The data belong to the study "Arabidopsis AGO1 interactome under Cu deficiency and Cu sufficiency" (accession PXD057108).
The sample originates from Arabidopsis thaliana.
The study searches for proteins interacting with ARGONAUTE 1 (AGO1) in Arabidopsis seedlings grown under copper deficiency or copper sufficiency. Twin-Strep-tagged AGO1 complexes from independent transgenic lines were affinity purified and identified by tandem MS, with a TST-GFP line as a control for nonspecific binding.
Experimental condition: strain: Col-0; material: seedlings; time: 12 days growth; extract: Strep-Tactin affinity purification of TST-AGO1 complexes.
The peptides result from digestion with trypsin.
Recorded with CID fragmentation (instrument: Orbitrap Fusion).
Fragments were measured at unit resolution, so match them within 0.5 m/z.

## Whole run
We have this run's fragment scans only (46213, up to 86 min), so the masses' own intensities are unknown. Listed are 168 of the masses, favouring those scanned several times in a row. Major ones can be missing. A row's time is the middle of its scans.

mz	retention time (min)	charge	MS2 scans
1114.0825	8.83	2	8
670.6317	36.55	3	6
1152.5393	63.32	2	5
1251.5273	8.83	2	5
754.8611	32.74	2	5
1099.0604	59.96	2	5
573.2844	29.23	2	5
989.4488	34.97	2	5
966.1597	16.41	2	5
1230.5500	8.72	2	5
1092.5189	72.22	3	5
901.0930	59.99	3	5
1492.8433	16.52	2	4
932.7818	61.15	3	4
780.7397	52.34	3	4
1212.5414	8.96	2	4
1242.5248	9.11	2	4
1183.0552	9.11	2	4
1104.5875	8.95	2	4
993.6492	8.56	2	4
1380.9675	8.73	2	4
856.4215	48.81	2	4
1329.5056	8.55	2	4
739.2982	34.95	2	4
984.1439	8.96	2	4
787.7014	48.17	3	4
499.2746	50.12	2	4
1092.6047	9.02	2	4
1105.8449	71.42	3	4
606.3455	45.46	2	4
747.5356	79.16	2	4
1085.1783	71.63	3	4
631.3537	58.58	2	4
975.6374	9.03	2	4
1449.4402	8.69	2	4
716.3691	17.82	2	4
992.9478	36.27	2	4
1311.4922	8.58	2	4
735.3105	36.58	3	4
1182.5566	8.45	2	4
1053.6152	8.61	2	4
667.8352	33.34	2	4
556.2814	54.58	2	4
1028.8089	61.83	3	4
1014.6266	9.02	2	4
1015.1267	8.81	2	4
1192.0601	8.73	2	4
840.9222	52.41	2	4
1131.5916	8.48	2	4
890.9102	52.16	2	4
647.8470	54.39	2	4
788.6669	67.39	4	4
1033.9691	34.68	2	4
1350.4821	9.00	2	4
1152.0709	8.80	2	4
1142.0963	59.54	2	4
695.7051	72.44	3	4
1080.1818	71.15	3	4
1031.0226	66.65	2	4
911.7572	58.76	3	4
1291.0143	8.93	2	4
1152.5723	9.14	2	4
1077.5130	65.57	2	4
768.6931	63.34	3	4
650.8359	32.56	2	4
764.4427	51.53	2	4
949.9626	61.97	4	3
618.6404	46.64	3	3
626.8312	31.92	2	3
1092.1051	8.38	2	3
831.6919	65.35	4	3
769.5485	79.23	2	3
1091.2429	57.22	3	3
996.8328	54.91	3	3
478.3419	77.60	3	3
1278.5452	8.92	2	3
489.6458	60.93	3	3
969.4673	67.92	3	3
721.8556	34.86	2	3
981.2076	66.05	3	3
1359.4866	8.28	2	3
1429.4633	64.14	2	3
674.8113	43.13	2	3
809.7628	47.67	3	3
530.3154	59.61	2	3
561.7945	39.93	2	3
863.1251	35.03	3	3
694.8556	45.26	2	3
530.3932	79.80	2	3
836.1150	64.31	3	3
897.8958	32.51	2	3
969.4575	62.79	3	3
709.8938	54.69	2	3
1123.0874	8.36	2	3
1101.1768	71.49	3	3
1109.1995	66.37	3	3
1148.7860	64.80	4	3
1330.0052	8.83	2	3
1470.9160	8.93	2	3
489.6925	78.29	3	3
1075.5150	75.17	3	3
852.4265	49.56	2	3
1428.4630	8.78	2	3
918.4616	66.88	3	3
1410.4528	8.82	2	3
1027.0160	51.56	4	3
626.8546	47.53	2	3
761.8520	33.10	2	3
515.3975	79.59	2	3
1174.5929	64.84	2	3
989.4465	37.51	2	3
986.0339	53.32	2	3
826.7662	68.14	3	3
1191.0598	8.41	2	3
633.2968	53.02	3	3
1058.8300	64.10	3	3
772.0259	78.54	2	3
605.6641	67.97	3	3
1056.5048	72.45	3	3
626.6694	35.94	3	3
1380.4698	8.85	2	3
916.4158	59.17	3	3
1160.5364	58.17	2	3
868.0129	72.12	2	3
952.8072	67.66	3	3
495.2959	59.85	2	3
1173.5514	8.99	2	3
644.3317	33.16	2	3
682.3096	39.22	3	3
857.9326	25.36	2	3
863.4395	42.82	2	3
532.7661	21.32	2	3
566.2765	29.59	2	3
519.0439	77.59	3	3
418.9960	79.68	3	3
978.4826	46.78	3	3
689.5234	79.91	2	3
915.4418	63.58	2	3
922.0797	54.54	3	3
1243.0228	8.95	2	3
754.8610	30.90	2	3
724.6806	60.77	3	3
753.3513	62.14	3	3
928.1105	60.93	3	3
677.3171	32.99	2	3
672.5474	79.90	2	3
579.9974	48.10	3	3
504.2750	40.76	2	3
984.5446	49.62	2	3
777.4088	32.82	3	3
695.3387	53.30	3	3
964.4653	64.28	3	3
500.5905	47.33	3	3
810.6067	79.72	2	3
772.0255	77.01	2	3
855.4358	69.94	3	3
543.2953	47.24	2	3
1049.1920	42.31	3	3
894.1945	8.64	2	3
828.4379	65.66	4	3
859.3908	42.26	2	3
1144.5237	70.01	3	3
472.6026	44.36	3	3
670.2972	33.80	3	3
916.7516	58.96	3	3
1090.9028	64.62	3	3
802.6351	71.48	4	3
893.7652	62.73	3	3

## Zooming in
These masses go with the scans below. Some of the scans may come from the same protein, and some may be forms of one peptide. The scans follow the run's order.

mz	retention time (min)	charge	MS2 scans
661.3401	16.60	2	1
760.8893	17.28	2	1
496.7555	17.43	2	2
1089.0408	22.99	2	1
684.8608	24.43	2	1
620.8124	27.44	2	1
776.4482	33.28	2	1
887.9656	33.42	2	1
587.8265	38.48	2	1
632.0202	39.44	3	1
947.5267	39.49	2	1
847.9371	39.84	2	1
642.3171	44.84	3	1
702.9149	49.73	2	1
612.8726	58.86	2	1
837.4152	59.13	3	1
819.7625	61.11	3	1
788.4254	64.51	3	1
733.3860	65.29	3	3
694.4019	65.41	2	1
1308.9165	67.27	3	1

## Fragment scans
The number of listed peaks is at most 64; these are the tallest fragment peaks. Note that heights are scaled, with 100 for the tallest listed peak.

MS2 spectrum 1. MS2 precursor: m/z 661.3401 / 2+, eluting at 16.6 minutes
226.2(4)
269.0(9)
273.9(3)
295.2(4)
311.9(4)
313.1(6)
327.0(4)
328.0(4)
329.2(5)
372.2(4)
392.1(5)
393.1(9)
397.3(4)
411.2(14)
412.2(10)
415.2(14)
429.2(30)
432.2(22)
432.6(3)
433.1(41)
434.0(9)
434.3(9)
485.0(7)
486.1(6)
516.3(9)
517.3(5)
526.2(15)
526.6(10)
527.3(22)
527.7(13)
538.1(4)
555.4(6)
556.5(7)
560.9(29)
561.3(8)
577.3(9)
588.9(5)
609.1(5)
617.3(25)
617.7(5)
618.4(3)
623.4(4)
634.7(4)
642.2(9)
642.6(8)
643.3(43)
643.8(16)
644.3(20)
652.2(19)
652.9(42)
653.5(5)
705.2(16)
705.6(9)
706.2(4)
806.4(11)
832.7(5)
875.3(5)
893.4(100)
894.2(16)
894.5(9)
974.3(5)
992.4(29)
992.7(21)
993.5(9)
Suggested sequence: SNKVSTGASSNAAK (99%)
Protein: Biotin carboxyl carrier protein of acetyl-CoA carboxylase 1, chloroplastic (BCCP1, Q42533)
Peak labels: 313.1 -> b3-NH3+, 411.2 -> b4-H2O+, 429.2 -> b4+, 516.3 -> b5+, 560.9 -> y12++, 577.3 -> y6+, 617.3 -> b6+, 652.2 -> p-H2O++, 705.2 -> y8+, 806.4 -> y9+, 893.4 -> y10+, 992.4 -> y11+

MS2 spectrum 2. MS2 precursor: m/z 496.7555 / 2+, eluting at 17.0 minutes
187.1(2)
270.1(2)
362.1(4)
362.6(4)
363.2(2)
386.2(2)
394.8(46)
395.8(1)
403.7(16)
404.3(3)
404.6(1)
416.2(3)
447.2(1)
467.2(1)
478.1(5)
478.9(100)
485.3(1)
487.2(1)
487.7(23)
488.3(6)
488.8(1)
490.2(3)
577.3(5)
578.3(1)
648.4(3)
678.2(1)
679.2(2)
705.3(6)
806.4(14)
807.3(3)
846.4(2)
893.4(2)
Compared with scan 1, this peptide measures about 329.17 Da lighter. The peaks in common include that scan's y6+, y8+ and y9+. Moved by the same mass: scan 1's b5+ to 187.1 (b2+ here).
Suggested sequence: VSTGASSNAAK (99%)
Protein: Biotin carboxyl carrier protein of acetyl-CoA carboxylase 1, chloroplastic (BCCP1, Q42533)
Peak labels: 187.1 -> b2+, 270.1 -> b3-H2O+, 394.8 -> y9-H2O++, 403.7 -> y9++, 416.2 -> b5+, 487.7 -> p-H2O++, 490.2 -> y5+, 577.3 -> y6+, 578.3 -> y6+ M+1, 648.4 -> y7+, 705.3 -> y8+, 806.4 -> y9+, 807.3 -> y9+ M+1, 846.4 -> b10+

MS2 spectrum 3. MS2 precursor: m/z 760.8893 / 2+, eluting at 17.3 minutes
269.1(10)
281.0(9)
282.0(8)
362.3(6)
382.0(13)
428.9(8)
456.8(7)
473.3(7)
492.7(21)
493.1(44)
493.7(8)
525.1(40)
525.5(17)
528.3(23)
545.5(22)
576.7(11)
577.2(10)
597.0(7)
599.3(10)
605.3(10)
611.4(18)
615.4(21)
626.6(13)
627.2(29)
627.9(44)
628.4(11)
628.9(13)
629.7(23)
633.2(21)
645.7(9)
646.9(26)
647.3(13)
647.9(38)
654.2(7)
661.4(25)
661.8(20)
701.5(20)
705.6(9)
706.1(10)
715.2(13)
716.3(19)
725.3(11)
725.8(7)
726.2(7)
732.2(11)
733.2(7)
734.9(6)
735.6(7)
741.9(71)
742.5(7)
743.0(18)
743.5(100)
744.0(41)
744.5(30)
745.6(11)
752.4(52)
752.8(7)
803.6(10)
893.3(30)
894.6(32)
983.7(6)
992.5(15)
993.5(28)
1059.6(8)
Compared with scan 1, this peptide measures about 199.10 Da heavier. Recurring here: scan 1's y10+. Moved by the same mass: scan 1's b4+ to 627.9 (b6+ here), b5+ to 715.2 (b7+ here).
Suggested sequence: AQSNKVSTGASSNAAK (99%)
Protein: Biotin carboxyl carrier protein of acetyl-CoA carboxylase 1, chloroplastic (BCCP1, Q42533)
Peak labels: 627.9 -> b6+, 647.9 -> y7+, 715.2 -> b7+, 725.3 -> y15++, 752.4 -> p-NH3++, 893.3 -> y10+

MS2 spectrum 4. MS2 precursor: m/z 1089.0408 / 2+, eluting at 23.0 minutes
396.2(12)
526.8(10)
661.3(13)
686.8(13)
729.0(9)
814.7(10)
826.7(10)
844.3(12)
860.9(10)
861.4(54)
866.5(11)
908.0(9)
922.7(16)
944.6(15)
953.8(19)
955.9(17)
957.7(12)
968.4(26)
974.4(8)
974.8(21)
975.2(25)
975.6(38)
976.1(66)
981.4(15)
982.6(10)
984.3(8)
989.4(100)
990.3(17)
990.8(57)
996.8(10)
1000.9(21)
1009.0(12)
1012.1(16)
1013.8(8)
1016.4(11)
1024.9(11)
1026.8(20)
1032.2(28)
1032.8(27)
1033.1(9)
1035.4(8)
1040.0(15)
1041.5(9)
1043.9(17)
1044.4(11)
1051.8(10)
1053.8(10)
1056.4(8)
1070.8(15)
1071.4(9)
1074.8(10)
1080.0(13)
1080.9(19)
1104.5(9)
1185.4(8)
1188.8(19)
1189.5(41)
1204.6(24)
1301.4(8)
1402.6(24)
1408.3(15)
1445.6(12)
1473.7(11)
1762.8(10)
Suggested sequence: VSTGASSNAAKVDGPSSAEGKEK (90%)
Protein: Biotin carboxyl carrier protein of acetyl-CoA carboxylase 1, chloroplastic (BCCP1, Q42533)
Peak labels: 661.3 -> y6+, 957.7 -> b11-NH3+, 974.4 -> b11+, 989.4 -> y10+, 990.3 -> y10+ M+1, 1080.0 -> p-H2O++, 1104.5 -> y11+, 1188.8 -> b13+, 1402.6 -> y14+, 1473.7 -> y15+

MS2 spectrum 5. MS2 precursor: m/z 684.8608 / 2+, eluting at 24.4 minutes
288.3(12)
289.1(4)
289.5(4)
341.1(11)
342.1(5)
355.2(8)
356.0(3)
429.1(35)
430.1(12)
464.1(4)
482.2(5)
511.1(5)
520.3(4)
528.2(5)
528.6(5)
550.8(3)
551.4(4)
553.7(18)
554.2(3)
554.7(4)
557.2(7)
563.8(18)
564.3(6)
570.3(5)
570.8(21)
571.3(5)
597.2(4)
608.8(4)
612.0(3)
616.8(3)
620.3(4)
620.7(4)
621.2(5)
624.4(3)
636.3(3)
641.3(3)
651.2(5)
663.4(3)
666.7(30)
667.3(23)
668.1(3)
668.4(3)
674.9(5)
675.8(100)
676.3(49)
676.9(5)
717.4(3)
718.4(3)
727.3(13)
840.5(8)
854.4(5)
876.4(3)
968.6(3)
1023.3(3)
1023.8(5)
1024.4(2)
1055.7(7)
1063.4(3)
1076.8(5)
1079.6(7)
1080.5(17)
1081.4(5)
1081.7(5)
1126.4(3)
Suggested sequence: ELASQIHDEAKK (99%)
Protein: DEAD-box ATP-dependent RNA helicase 37 (RH37, Q84W89)
Peak labels: 563.8 -> y10++, 624.4 -> b6-H2O+, 675.8 -> p-H2O++, 727.3 -> y6+, 840.5 -> y7+, 968.6 -> y8+, 1023.8 -> b9+, 1055.7 -> y9+

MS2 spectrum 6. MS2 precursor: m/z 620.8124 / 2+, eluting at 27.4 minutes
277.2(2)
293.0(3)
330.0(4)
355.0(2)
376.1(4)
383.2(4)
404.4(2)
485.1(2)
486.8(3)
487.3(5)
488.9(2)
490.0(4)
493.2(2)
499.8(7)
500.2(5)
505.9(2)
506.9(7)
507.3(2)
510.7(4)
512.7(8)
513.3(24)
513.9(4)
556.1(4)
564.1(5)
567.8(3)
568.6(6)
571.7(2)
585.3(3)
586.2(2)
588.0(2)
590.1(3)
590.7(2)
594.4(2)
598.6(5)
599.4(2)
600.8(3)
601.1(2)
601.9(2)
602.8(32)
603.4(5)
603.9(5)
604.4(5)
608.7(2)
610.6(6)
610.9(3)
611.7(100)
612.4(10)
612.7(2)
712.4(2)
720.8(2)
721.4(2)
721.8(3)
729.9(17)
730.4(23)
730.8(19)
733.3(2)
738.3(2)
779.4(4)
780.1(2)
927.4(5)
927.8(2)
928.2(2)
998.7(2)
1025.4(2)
Suggested sequence: ELASQIHDEAK (99%)
Protein: DEAD-box ATP-dependent RNA helicase 37 (RH37, Q84W89)
Peak labels: 383.2 -> b4-H2O+, 512.7 -> b9++, 611.7 -> p-H2O++, 712.4 -> y6+, 779.4 -> b7+, 927.4 -> y8+

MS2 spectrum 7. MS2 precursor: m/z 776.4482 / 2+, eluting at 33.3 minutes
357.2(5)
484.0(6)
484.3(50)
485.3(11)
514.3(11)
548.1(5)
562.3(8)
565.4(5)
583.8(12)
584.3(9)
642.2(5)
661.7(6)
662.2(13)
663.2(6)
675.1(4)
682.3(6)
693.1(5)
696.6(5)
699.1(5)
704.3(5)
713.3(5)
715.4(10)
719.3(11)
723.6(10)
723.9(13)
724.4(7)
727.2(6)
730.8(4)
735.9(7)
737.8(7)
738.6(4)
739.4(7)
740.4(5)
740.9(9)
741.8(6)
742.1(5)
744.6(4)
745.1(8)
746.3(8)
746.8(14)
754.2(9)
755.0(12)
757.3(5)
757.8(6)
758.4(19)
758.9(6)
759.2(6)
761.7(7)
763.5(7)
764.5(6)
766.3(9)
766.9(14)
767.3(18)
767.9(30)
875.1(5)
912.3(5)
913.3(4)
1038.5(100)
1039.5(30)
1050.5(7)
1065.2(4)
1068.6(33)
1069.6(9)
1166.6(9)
Suggested sequence: GVTKKPDLNDPVLR (90%)
Protein: Cytochrome b6-f complex subunit 4 (petD, P56774)
Peak labels: 484.3 -> y4+, 485.3 -> y4+ M+1, 514.3 -> b5+, 584.3 -> y10++, 713.3 -> y6+, 767.3 -> p-H2O++, 1038.5 -> y9+, 1039.5 -> y9+ M+1, 1050.5 -> b10-H2O+, 1068.6 -> b10+, 1069.6 -> b10+ M+1, 1166.6 -> y10+

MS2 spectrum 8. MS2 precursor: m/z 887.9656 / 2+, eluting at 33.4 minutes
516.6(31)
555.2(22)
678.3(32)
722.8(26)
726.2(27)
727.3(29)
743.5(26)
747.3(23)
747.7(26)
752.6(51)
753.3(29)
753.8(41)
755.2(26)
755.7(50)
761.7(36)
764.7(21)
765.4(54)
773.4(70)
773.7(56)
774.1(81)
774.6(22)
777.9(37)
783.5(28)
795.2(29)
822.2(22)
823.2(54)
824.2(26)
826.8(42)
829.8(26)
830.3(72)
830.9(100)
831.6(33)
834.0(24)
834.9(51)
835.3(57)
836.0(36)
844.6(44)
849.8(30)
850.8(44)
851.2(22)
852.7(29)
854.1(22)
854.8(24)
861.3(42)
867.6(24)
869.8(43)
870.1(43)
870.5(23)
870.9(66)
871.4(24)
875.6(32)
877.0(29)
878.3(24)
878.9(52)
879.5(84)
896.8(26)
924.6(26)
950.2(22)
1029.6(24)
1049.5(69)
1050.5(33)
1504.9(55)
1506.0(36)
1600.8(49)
Suggested sequence: NRPAASEPVAPLPANDR (90%)
Protein: DEAD-box ATP-dependent RNA helicase 37 (RH37, Q84W89)
Peak labels: 555.2 -> y5-NH3+, 726.2 -> b7+, 743.5 -> b15++, 753.3 -> y15++, 823.2 -> b8+, 824.2 -> b8+ M+1, 830.9 -> y16++, 878.9 -> p-H2O++, 1049.5 -> y10+, 1050.5 -> y10+ M+1, 1504.9 -> y15+, 1506.0 -> y15+ M+1, 1600.8 -> b16+

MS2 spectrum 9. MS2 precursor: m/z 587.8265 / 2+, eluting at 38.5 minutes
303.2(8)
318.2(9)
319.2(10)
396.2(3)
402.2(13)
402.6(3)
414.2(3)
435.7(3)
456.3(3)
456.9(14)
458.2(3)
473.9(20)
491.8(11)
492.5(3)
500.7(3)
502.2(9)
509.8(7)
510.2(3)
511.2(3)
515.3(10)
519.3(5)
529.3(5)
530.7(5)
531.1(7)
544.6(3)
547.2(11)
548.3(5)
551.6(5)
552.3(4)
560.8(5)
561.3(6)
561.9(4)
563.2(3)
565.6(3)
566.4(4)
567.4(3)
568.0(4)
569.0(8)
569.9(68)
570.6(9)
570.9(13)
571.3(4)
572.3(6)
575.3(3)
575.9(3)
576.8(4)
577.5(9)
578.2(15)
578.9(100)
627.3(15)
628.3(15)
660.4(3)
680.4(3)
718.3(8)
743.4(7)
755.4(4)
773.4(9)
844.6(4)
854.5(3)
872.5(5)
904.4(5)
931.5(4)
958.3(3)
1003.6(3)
Suggested sequence: VGSSTDLIVQR (99%)
Protein: DEAD-box ATP-dependent RNA helicase 37 (RH37, Q84W89) (or a close relative)
Peak labels: 402.2 -> y3+, 414.2 -> b5-H2O+, 515.3 -> y4+, 547.2 -> b6+, 548.3 -> b6+ M+1, 578.9 -> p-H2O++, 628.3 -> y5+, 660.4 -> b7+, 743.4 -> y6+, 755.4 -> b8-H2O+, 773.4 -> b8+, 854.5 -> b9-H2O+, 872.5 -> b9+, 931.5 -> y8+

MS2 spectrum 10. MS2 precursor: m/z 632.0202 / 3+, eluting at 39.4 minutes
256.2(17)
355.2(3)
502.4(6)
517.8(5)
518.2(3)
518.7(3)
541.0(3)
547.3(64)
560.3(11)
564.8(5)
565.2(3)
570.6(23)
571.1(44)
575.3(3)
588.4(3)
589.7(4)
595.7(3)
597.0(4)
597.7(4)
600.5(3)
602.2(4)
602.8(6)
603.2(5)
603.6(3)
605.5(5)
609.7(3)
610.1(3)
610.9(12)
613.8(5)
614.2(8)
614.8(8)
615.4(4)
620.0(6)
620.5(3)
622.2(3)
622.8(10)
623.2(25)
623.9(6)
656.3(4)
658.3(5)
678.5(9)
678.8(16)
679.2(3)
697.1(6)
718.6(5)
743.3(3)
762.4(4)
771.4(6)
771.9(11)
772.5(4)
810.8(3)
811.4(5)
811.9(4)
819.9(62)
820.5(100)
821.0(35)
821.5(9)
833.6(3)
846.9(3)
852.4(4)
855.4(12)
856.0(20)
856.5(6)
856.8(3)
Suggested sequence: SPAPGEPPFIKVGDKVQK (90%)
Protein: Biotin carboxyl carrier protein of acetyl-CoA carboxylase 1, chloroplastic (BCCP1, Q42533)
Peak labels: 256.2 -> b3+, 502.4 -> y4+, 547.3 -> y15+++, 571.1 -> y16+++, 610.9 -> b12++, 678.8 -> y12++, 771.9 -> y14++, 819.9 -> y15++, 855.4 -> y16++

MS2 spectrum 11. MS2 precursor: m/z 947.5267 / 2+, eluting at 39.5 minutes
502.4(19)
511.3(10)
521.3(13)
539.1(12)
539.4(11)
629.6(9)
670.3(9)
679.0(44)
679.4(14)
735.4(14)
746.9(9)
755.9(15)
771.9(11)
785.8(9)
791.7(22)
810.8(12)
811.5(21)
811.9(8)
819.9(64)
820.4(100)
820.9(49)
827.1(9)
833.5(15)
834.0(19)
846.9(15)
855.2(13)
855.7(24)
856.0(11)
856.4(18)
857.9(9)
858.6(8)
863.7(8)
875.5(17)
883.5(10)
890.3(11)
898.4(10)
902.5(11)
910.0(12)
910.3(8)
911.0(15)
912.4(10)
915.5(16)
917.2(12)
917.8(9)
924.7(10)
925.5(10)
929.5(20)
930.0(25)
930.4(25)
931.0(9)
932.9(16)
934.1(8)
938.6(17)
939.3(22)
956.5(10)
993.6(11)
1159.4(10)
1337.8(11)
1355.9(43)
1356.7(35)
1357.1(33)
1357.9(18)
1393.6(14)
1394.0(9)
Same neutral mass as scan 10, at another charge and at about the same time. Recurring here: that scan's y4+, y15++ and y16++.
Suggested sequence: SPAPGEPPFIKVGDKVQK (90%)
Protein: Biotin carboxyl carrier protein of acetyl-CoA carboxylase 1, chloroplastic (BCCP1, Q42533)
Peak labels: 502.4 -> y4+, 511.3 -> a6+, 521.3 -> b6-H2O+, 539.1 -> b6+, 820.4 -> y15++, 855.7 -> y16++, 883.5 -> y8-H2O+, 938.6 -> p-H2O++, 993.6 -> b10+, 1355.9 -> y12+, 1356.7 -> y12+ M+1

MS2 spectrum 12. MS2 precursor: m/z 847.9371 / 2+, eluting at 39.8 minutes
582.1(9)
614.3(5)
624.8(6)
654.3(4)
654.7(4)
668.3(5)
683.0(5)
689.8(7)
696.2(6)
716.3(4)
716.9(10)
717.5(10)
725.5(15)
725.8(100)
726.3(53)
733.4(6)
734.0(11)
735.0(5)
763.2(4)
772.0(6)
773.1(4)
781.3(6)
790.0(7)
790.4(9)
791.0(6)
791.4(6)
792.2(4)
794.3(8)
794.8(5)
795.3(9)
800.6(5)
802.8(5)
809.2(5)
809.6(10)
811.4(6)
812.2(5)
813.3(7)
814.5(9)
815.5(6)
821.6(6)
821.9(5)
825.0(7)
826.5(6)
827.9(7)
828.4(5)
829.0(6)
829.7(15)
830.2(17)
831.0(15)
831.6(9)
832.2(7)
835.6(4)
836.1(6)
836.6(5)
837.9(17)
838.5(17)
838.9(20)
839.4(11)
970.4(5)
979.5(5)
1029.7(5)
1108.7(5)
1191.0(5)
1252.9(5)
Suggested sequence: IMPTGSEGILNHGNVR (99%)
Protein: 1-acyl-sn-glycerol-3-phosphate acyltransferase LPAT1, chloroplastic (LPAT1, Q8GXU8)
Peak labels: 582.1 -> y5+, 696.2 -> y6+, 716.3 -> b7+, 716.9 -> y14-H2O++, 725.8 -> y14++, 809.6 -> y7+, 838.9 -> p-H2O++, 979.5 -> y9+, 1108.7 -> y10+

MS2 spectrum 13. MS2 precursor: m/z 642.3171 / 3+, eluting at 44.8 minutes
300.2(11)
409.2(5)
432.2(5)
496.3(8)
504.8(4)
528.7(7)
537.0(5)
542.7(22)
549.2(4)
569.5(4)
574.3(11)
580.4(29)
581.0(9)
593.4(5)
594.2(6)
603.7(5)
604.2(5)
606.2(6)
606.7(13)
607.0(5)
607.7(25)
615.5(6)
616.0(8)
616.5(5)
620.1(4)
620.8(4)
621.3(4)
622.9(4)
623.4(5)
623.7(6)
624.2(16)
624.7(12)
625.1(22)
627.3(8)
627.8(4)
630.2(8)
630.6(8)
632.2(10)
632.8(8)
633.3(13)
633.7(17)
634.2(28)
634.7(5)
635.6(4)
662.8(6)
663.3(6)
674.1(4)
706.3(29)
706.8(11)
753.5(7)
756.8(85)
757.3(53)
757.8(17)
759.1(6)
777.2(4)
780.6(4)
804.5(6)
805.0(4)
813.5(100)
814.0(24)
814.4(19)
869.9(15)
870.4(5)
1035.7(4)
Suggested sequence: DAIITSYRDHC[+57.0215]TFIGR (99%)
Protein: Pyruvate dehydrogenase E1 component subunit alpha-2, mitochondrial (IAR4, Q8H1Y0)
Peak labels: 300.2 -> b3+, 496.3 -> b5-H2O+, 542.7 -> y13+++, 580.4 -> y14+++, 593.4 -> y5+, 662.8 -> y10++, 706.3 -> y11++, 753.5 -> y6+, 756.8 -> y12++, 813.5 -> y13++, 869.9 -> y14++, 1035.7 -> b9+

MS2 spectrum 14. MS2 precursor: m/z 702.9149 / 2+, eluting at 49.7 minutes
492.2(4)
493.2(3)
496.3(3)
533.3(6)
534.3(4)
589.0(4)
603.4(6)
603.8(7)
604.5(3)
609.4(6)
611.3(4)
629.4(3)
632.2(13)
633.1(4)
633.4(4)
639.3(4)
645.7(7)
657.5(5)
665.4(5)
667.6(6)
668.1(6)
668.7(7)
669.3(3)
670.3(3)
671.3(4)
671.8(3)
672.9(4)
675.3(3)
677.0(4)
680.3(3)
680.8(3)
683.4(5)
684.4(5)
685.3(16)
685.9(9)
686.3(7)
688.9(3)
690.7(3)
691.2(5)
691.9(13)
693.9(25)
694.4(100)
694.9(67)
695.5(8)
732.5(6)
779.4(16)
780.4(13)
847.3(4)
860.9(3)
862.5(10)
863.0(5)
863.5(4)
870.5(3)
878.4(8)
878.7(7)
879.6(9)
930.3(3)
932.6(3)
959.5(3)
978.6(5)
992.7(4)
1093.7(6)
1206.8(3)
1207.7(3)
Suggested sequence: QALTLVFVETKR (99%)
Protein: DEAD-box ATP-dependent RNA helicase 37 (RH37, Q84W89)
Peak labels: 533.3 -> y4+, 609.4 -> b6-NH3+, 632.2 -> y5+, 633.1 -> y5+ M+1, 693.9 -> p-H2O++, 779.4 -> y6+, 878.4 -> y7+

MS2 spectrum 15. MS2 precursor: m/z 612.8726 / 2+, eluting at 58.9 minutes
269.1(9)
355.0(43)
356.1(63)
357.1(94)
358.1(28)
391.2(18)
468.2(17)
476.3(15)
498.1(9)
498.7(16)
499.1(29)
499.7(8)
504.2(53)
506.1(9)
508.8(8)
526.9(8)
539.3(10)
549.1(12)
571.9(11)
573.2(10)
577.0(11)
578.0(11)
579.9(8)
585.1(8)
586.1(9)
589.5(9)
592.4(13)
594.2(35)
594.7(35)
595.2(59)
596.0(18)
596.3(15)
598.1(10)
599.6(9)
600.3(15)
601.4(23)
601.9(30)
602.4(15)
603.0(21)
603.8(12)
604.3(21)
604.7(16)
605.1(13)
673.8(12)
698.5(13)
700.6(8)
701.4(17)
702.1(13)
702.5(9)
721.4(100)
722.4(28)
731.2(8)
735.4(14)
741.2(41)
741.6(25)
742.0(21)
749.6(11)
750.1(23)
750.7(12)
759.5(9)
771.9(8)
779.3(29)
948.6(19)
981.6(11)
Suggested sequence: LYNLPPGILPK (99%)
Protein: hypothetical protein (AXX17_At4g02970, A0A178UWP9)
Peak labels: 357.1 -> y3+, 358.1 -> y3+ M+1, 391.2 -> b3+, 476.3 -> a4+, 504.2 -> b4+, 601.4 -> b5+, 698.5 -> b6+, 721.4 -> y7+, 722.4 -> y7+ M+1, 948.6 -> y9+, 981.6 -> b9+

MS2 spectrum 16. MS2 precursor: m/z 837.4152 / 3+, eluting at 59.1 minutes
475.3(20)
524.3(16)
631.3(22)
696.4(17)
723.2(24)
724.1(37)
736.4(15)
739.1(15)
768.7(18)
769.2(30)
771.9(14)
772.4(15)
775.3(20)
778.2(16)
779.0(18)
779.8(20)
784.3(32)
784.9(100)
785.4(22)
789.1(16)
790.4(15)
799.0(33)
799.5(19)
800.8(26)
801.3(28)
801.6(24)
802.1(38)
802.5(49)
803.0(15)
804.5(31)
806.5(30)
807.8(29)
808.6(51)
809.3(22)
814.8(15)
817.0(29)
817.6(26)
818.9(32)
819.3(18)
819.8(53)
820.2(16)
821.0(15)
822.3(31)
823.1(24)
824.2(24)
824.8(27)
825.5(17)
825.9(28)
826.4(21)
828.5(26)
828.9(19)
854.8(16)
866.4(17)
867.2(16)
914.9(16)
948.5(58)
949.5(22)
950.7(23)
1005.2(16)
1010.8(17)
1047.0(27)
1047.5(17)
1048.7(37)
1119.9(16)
Suggested sequence: GFC[+57.0215]HLYDGQEALAVGMEAAITKK selected as M+1 (55%); alternatively something unlisted (45%)
Protein: Pyruvate dehydrogenase E1 component subunit alpha-2, mitochondrial (IAR4, Q8H1Y0), if the peptide is right
Peak labels: 631.3 -> y6+, 696.4 -> b12++, 778.2 -> b6+, 809.3 -> y16++, 866.4 -> y17++ or b16-H2O++, 948.5 -> y9+, 949.5 -> y9+ M+1, 1047.5 -> y10+

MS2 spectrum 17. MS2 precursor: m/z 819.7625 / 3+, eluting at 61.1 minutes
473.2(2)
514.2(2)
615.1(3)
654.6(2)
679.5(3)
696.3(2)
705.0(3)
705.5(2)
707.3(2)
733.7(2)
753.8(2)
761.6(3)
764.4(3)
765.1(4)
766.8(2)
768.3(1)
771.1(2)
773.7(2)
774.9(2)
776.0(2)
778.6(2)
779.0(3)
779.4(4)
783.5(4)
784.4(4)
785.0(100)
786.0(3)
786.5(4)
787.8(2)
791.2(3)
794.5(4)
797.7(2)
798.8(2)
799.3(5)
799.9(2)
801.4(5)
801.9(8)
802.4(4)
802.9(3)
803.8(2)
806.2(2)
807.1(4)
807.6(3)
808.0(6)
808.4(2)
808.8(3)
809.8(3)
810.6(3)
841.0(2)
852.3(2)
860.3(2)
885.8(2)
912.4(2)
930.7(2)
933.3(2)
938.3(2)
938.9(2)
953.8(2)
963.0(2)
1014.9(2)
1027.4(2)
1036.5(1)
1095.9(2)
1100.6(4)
Suggested sequence: LKNIINEFQEQGLNTELYYK (90%)
Protein: Eukaryotic translation initiation factor 5B (AT9943_LOCUS5686, A0A7G2E3E1)
Peak labels: 473.2 -> y3+, 764.4 -> b13++, 912.4 -> y7-H2O+

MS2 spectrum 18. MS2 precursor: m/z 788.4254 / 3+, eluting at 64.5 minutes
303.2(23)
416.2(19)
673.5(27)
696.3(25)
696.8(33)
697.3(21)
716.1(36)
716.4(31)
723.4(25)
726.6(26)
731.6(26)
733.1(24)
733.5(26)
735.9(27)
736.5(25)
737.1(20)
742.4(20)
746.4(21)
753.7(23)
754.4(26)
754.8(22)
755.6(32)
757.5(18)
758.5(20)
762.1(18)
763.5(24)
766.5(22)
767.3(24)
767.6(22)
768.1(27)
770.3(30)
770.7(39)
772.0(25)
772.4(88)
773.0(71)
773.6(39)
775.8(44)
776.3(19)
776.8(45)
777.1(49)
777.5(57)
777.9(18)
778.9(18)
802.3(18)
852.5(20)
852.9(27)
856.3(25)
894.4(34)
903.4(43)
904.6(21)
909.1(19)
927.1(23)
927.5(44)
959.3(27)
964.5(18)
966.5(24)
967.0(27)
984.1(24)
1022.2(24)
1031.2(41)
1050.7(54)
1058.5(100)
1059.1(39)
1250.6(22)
Suggested sequence: VGSSTDLIVQRVEFVLDSDKR (90%)
Protein: DEAD-box ATP-dependent RNA helicase 37 (RH37, Q84W89)
Peak labels: 303.2 -> y2+, 733.5 -> y6+, 736.5 -> y19+++, 746.4 -> y12++, 755.6 -> y20+++, 757.5 -> b14-H2O++, 766.5 -> b14++, 773.6 -> b8+, 852.9 -> y14++, 909.1 -> y15++, 964.5 -> b18-H2O++, 967.0 -> y16++, 1022.2 -> b19-H2O++, 1031.2 -> b19++

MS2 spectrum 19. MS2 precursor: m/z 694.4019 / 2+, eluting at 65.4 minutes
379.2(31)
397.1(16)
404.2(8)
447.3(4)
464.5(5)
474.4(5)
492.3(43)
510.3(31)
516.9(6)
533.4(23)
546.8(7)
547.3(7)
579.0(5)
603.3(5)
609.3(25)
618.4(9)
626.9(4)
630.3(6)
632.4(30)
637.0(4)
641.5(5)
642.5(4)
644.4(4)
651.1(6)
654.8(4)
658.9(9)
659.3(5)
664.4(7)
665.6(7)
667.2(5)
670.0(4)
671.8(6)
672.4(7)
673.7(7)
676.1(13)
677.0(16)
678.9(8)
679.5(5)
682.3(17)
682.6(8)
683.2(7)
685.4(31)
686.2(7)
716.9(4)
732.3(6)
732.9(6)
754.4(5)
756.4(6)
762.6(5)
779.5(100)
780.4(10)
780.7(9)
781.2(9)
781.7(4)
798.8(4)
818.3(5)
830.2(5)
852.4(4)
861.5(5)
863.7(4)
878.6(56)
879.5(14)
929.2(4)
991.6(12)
Relative to scan 14, the neutral mass is about 17.03 Da lighter. The peaks in common include that scan's y4+, y5+, y6+ and y7+.
Suggested sequence: [-17.0265]-QALTLVFVETKR (99%)
Protein: DEAD-box ATP-dependent RNA helicase 37 (RH37, Q84W89)
Peak labels: 379.2 -> b4-H2O+, 397.1 -> b4+, 404.2 -> y3+, 492.3 -> b5-H2O+, 510.3 -> b5+, 533.4 -> y4+, 609.3 -> b6+, 632.4 -> y5+, 685.4 -> p-H2O++, 756.4 -> b7+, 779.5 -> y6+, 780.4 -> y6+ M+1, 861.5 -> y7-NH3+, 878.6 -> y7+, 879.5 -> y7+ M+1, 991.6 -> y8+

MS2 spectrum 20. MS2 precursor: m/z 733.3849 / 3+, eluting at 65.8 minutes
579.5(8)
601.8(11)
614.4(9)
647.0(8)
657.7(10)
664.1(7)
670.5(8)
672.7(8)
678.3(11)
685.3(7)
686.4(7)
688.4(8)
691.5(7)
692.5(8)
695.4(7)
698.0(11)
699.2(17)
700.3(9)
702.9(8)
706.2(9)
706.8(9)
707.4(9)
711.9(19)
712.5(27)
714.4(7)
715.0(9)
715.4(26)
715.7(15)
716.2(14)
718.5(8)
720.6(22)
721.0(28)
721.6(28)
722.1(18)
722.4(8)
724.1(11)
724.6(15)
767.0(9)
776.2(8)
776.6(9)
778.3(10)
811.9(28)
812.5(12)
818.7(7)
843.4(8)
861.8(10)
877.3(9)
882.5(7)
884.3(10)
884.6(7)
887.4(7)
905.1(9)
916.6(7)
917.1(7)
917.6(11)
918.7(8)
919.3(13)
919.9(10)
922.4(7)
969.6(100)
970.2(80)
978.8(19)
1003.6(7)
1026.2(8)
Suggested sequence: FITDVASTINHDPEIGDLLK (65%); alternatively something unlisted (35%)
Protein: Alpha-glucan phosphorylase 1 (PHS1, Q9LIB2), if the peptide is right
Peak labels: 657.7 -> b12++, 776.6 -> y14++, 811.9 -> y15++, 884.3 -> y8+, 919.3 -> y17++, 969.6 -> y18++, 970.2 -> b18++, 1026.2 -> y19++

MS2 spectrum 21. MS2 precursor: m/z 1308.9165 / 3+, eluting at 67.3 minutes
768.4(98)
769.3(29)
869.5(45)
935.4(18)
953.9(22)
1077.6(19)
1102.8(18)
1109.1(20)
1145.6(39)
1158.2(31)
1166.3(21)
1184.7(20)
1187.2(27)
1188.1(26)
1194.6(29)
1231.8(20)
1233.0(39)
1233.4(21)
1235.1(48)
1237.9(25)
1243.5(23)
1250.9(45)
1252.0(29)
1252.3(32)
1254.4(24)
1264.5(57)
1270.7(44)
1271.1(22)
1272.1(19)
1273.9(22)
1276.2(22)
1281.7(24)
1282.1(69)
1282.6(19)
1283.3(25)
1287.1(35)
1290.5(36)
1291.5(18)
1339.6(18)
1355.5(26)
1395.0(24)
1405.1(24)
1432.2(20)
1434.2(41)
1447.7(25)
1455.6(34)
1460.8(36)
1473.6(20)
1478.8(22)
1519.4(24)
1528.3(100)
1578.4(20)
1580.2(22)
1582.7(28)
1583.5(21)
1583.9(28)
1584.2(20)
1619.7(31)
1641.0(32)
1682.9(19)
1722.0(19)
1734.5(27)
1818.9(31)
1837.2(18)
Suggested sequence: VFETSSISQRPSQVSSADDESDDFYEFTPADFYR selected as M+2 (90%)
Protein: Plant UBX domain-containing protein 1 (PUX1, Q9LK22)
Peak labels: 768.4 -> y6+, 769.3 -> y6+ M+1, 869.5 -> y7+, 953.9 -> b18++, 1145.6 -> y9+, 1395.0 -> y24++, 1447.7 -> b13+, 1455.6 -> y11+, 1578.4 -> b28++, 1580.2 -> y27++

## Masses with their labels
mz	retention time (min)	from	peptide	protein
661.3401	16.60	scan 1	SNKVSTGASSNAAK	BCCP1
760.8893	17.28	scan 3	AQSNKVSTGASSNAAK	BCCP1
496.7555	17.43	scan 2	VSTGASSNAAK	BCCP1
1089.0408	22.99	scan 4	VSTGASSNAAKVDGPSSAEGKEK	BCCP1
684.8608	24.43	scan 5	ELASQIHDEAKK	RH37
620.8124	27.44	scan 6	ELASQIHDEAK	RH37
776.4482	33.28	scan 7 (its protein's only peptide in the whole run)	GVTKKPDLNDPVLR	petD (rests on one peptide)
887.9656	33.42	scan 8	NRPAASEPVAPLPANDR	RH37
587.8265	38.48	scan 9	VGSSTDLIVQR	RH37 (or a close relative)
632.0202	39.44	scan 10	SPAPGEPPFIKVGDKVQK	BCCP1
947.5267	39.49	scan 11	SPAPGEPPFIKVGDKVQK	BCCP1
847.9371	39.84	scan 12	IMPTGSEGILNHGNVR	LPAT1
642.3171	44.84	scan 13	DAIITSYRDHC[+57.0215]TFIGR	IAR4
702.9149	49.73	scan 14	QALTLVFVETKR	RH37
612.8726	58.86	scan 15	LYNLPPGILPK	hypothetical protein (A0A178UWP9)
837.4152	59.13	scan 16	GFC[+57.0215]HLYDGQEALAVGMEAAITKK selected as M+1 (uncertain)	IAR4, if the peptide is right
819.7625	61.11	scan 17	LKNIINEFQEQGLNTELYYK	Eukaryotic translation initiation factor 5B (A0A7G2E3E1)
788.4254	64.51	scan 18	VGSSTDLIVQRVEFVLDSDKR	RH37
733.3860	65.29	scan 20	FITDVASTINHDPEIGDLLK (uncertain)	PHS1, if the peptide is right
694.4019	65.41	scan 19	[-17.0265]-QALTLVFVETKR	RH37
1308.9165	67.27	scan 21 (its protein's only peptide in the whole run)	VFETSSISQRPSQVSSADDESDDFYEFTPADFYR selected as M+2	PUX1 (rests on one peptide)

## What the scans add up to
- Scans 1, 2, 3, 4, 10 and 11: 5 peptides of Biotin carboxyl carrier protein of acetyl-CoA carboxylase 1, chloroplastic (BCCP1, Q42533). These scans cover residues 62-89 and 217-234 of its 280 residues.
- Scans 5, 6, 8, 9, 14, 18 and 19: 6 peptides of DEAD-box ATP-dependent RNA helicase 37 (RH37, Q84W89). These scans cover residues 37-53, 248-259, 379-399 and 418-429 of its 633 residues. 1 of the peptides could also come from a close relative.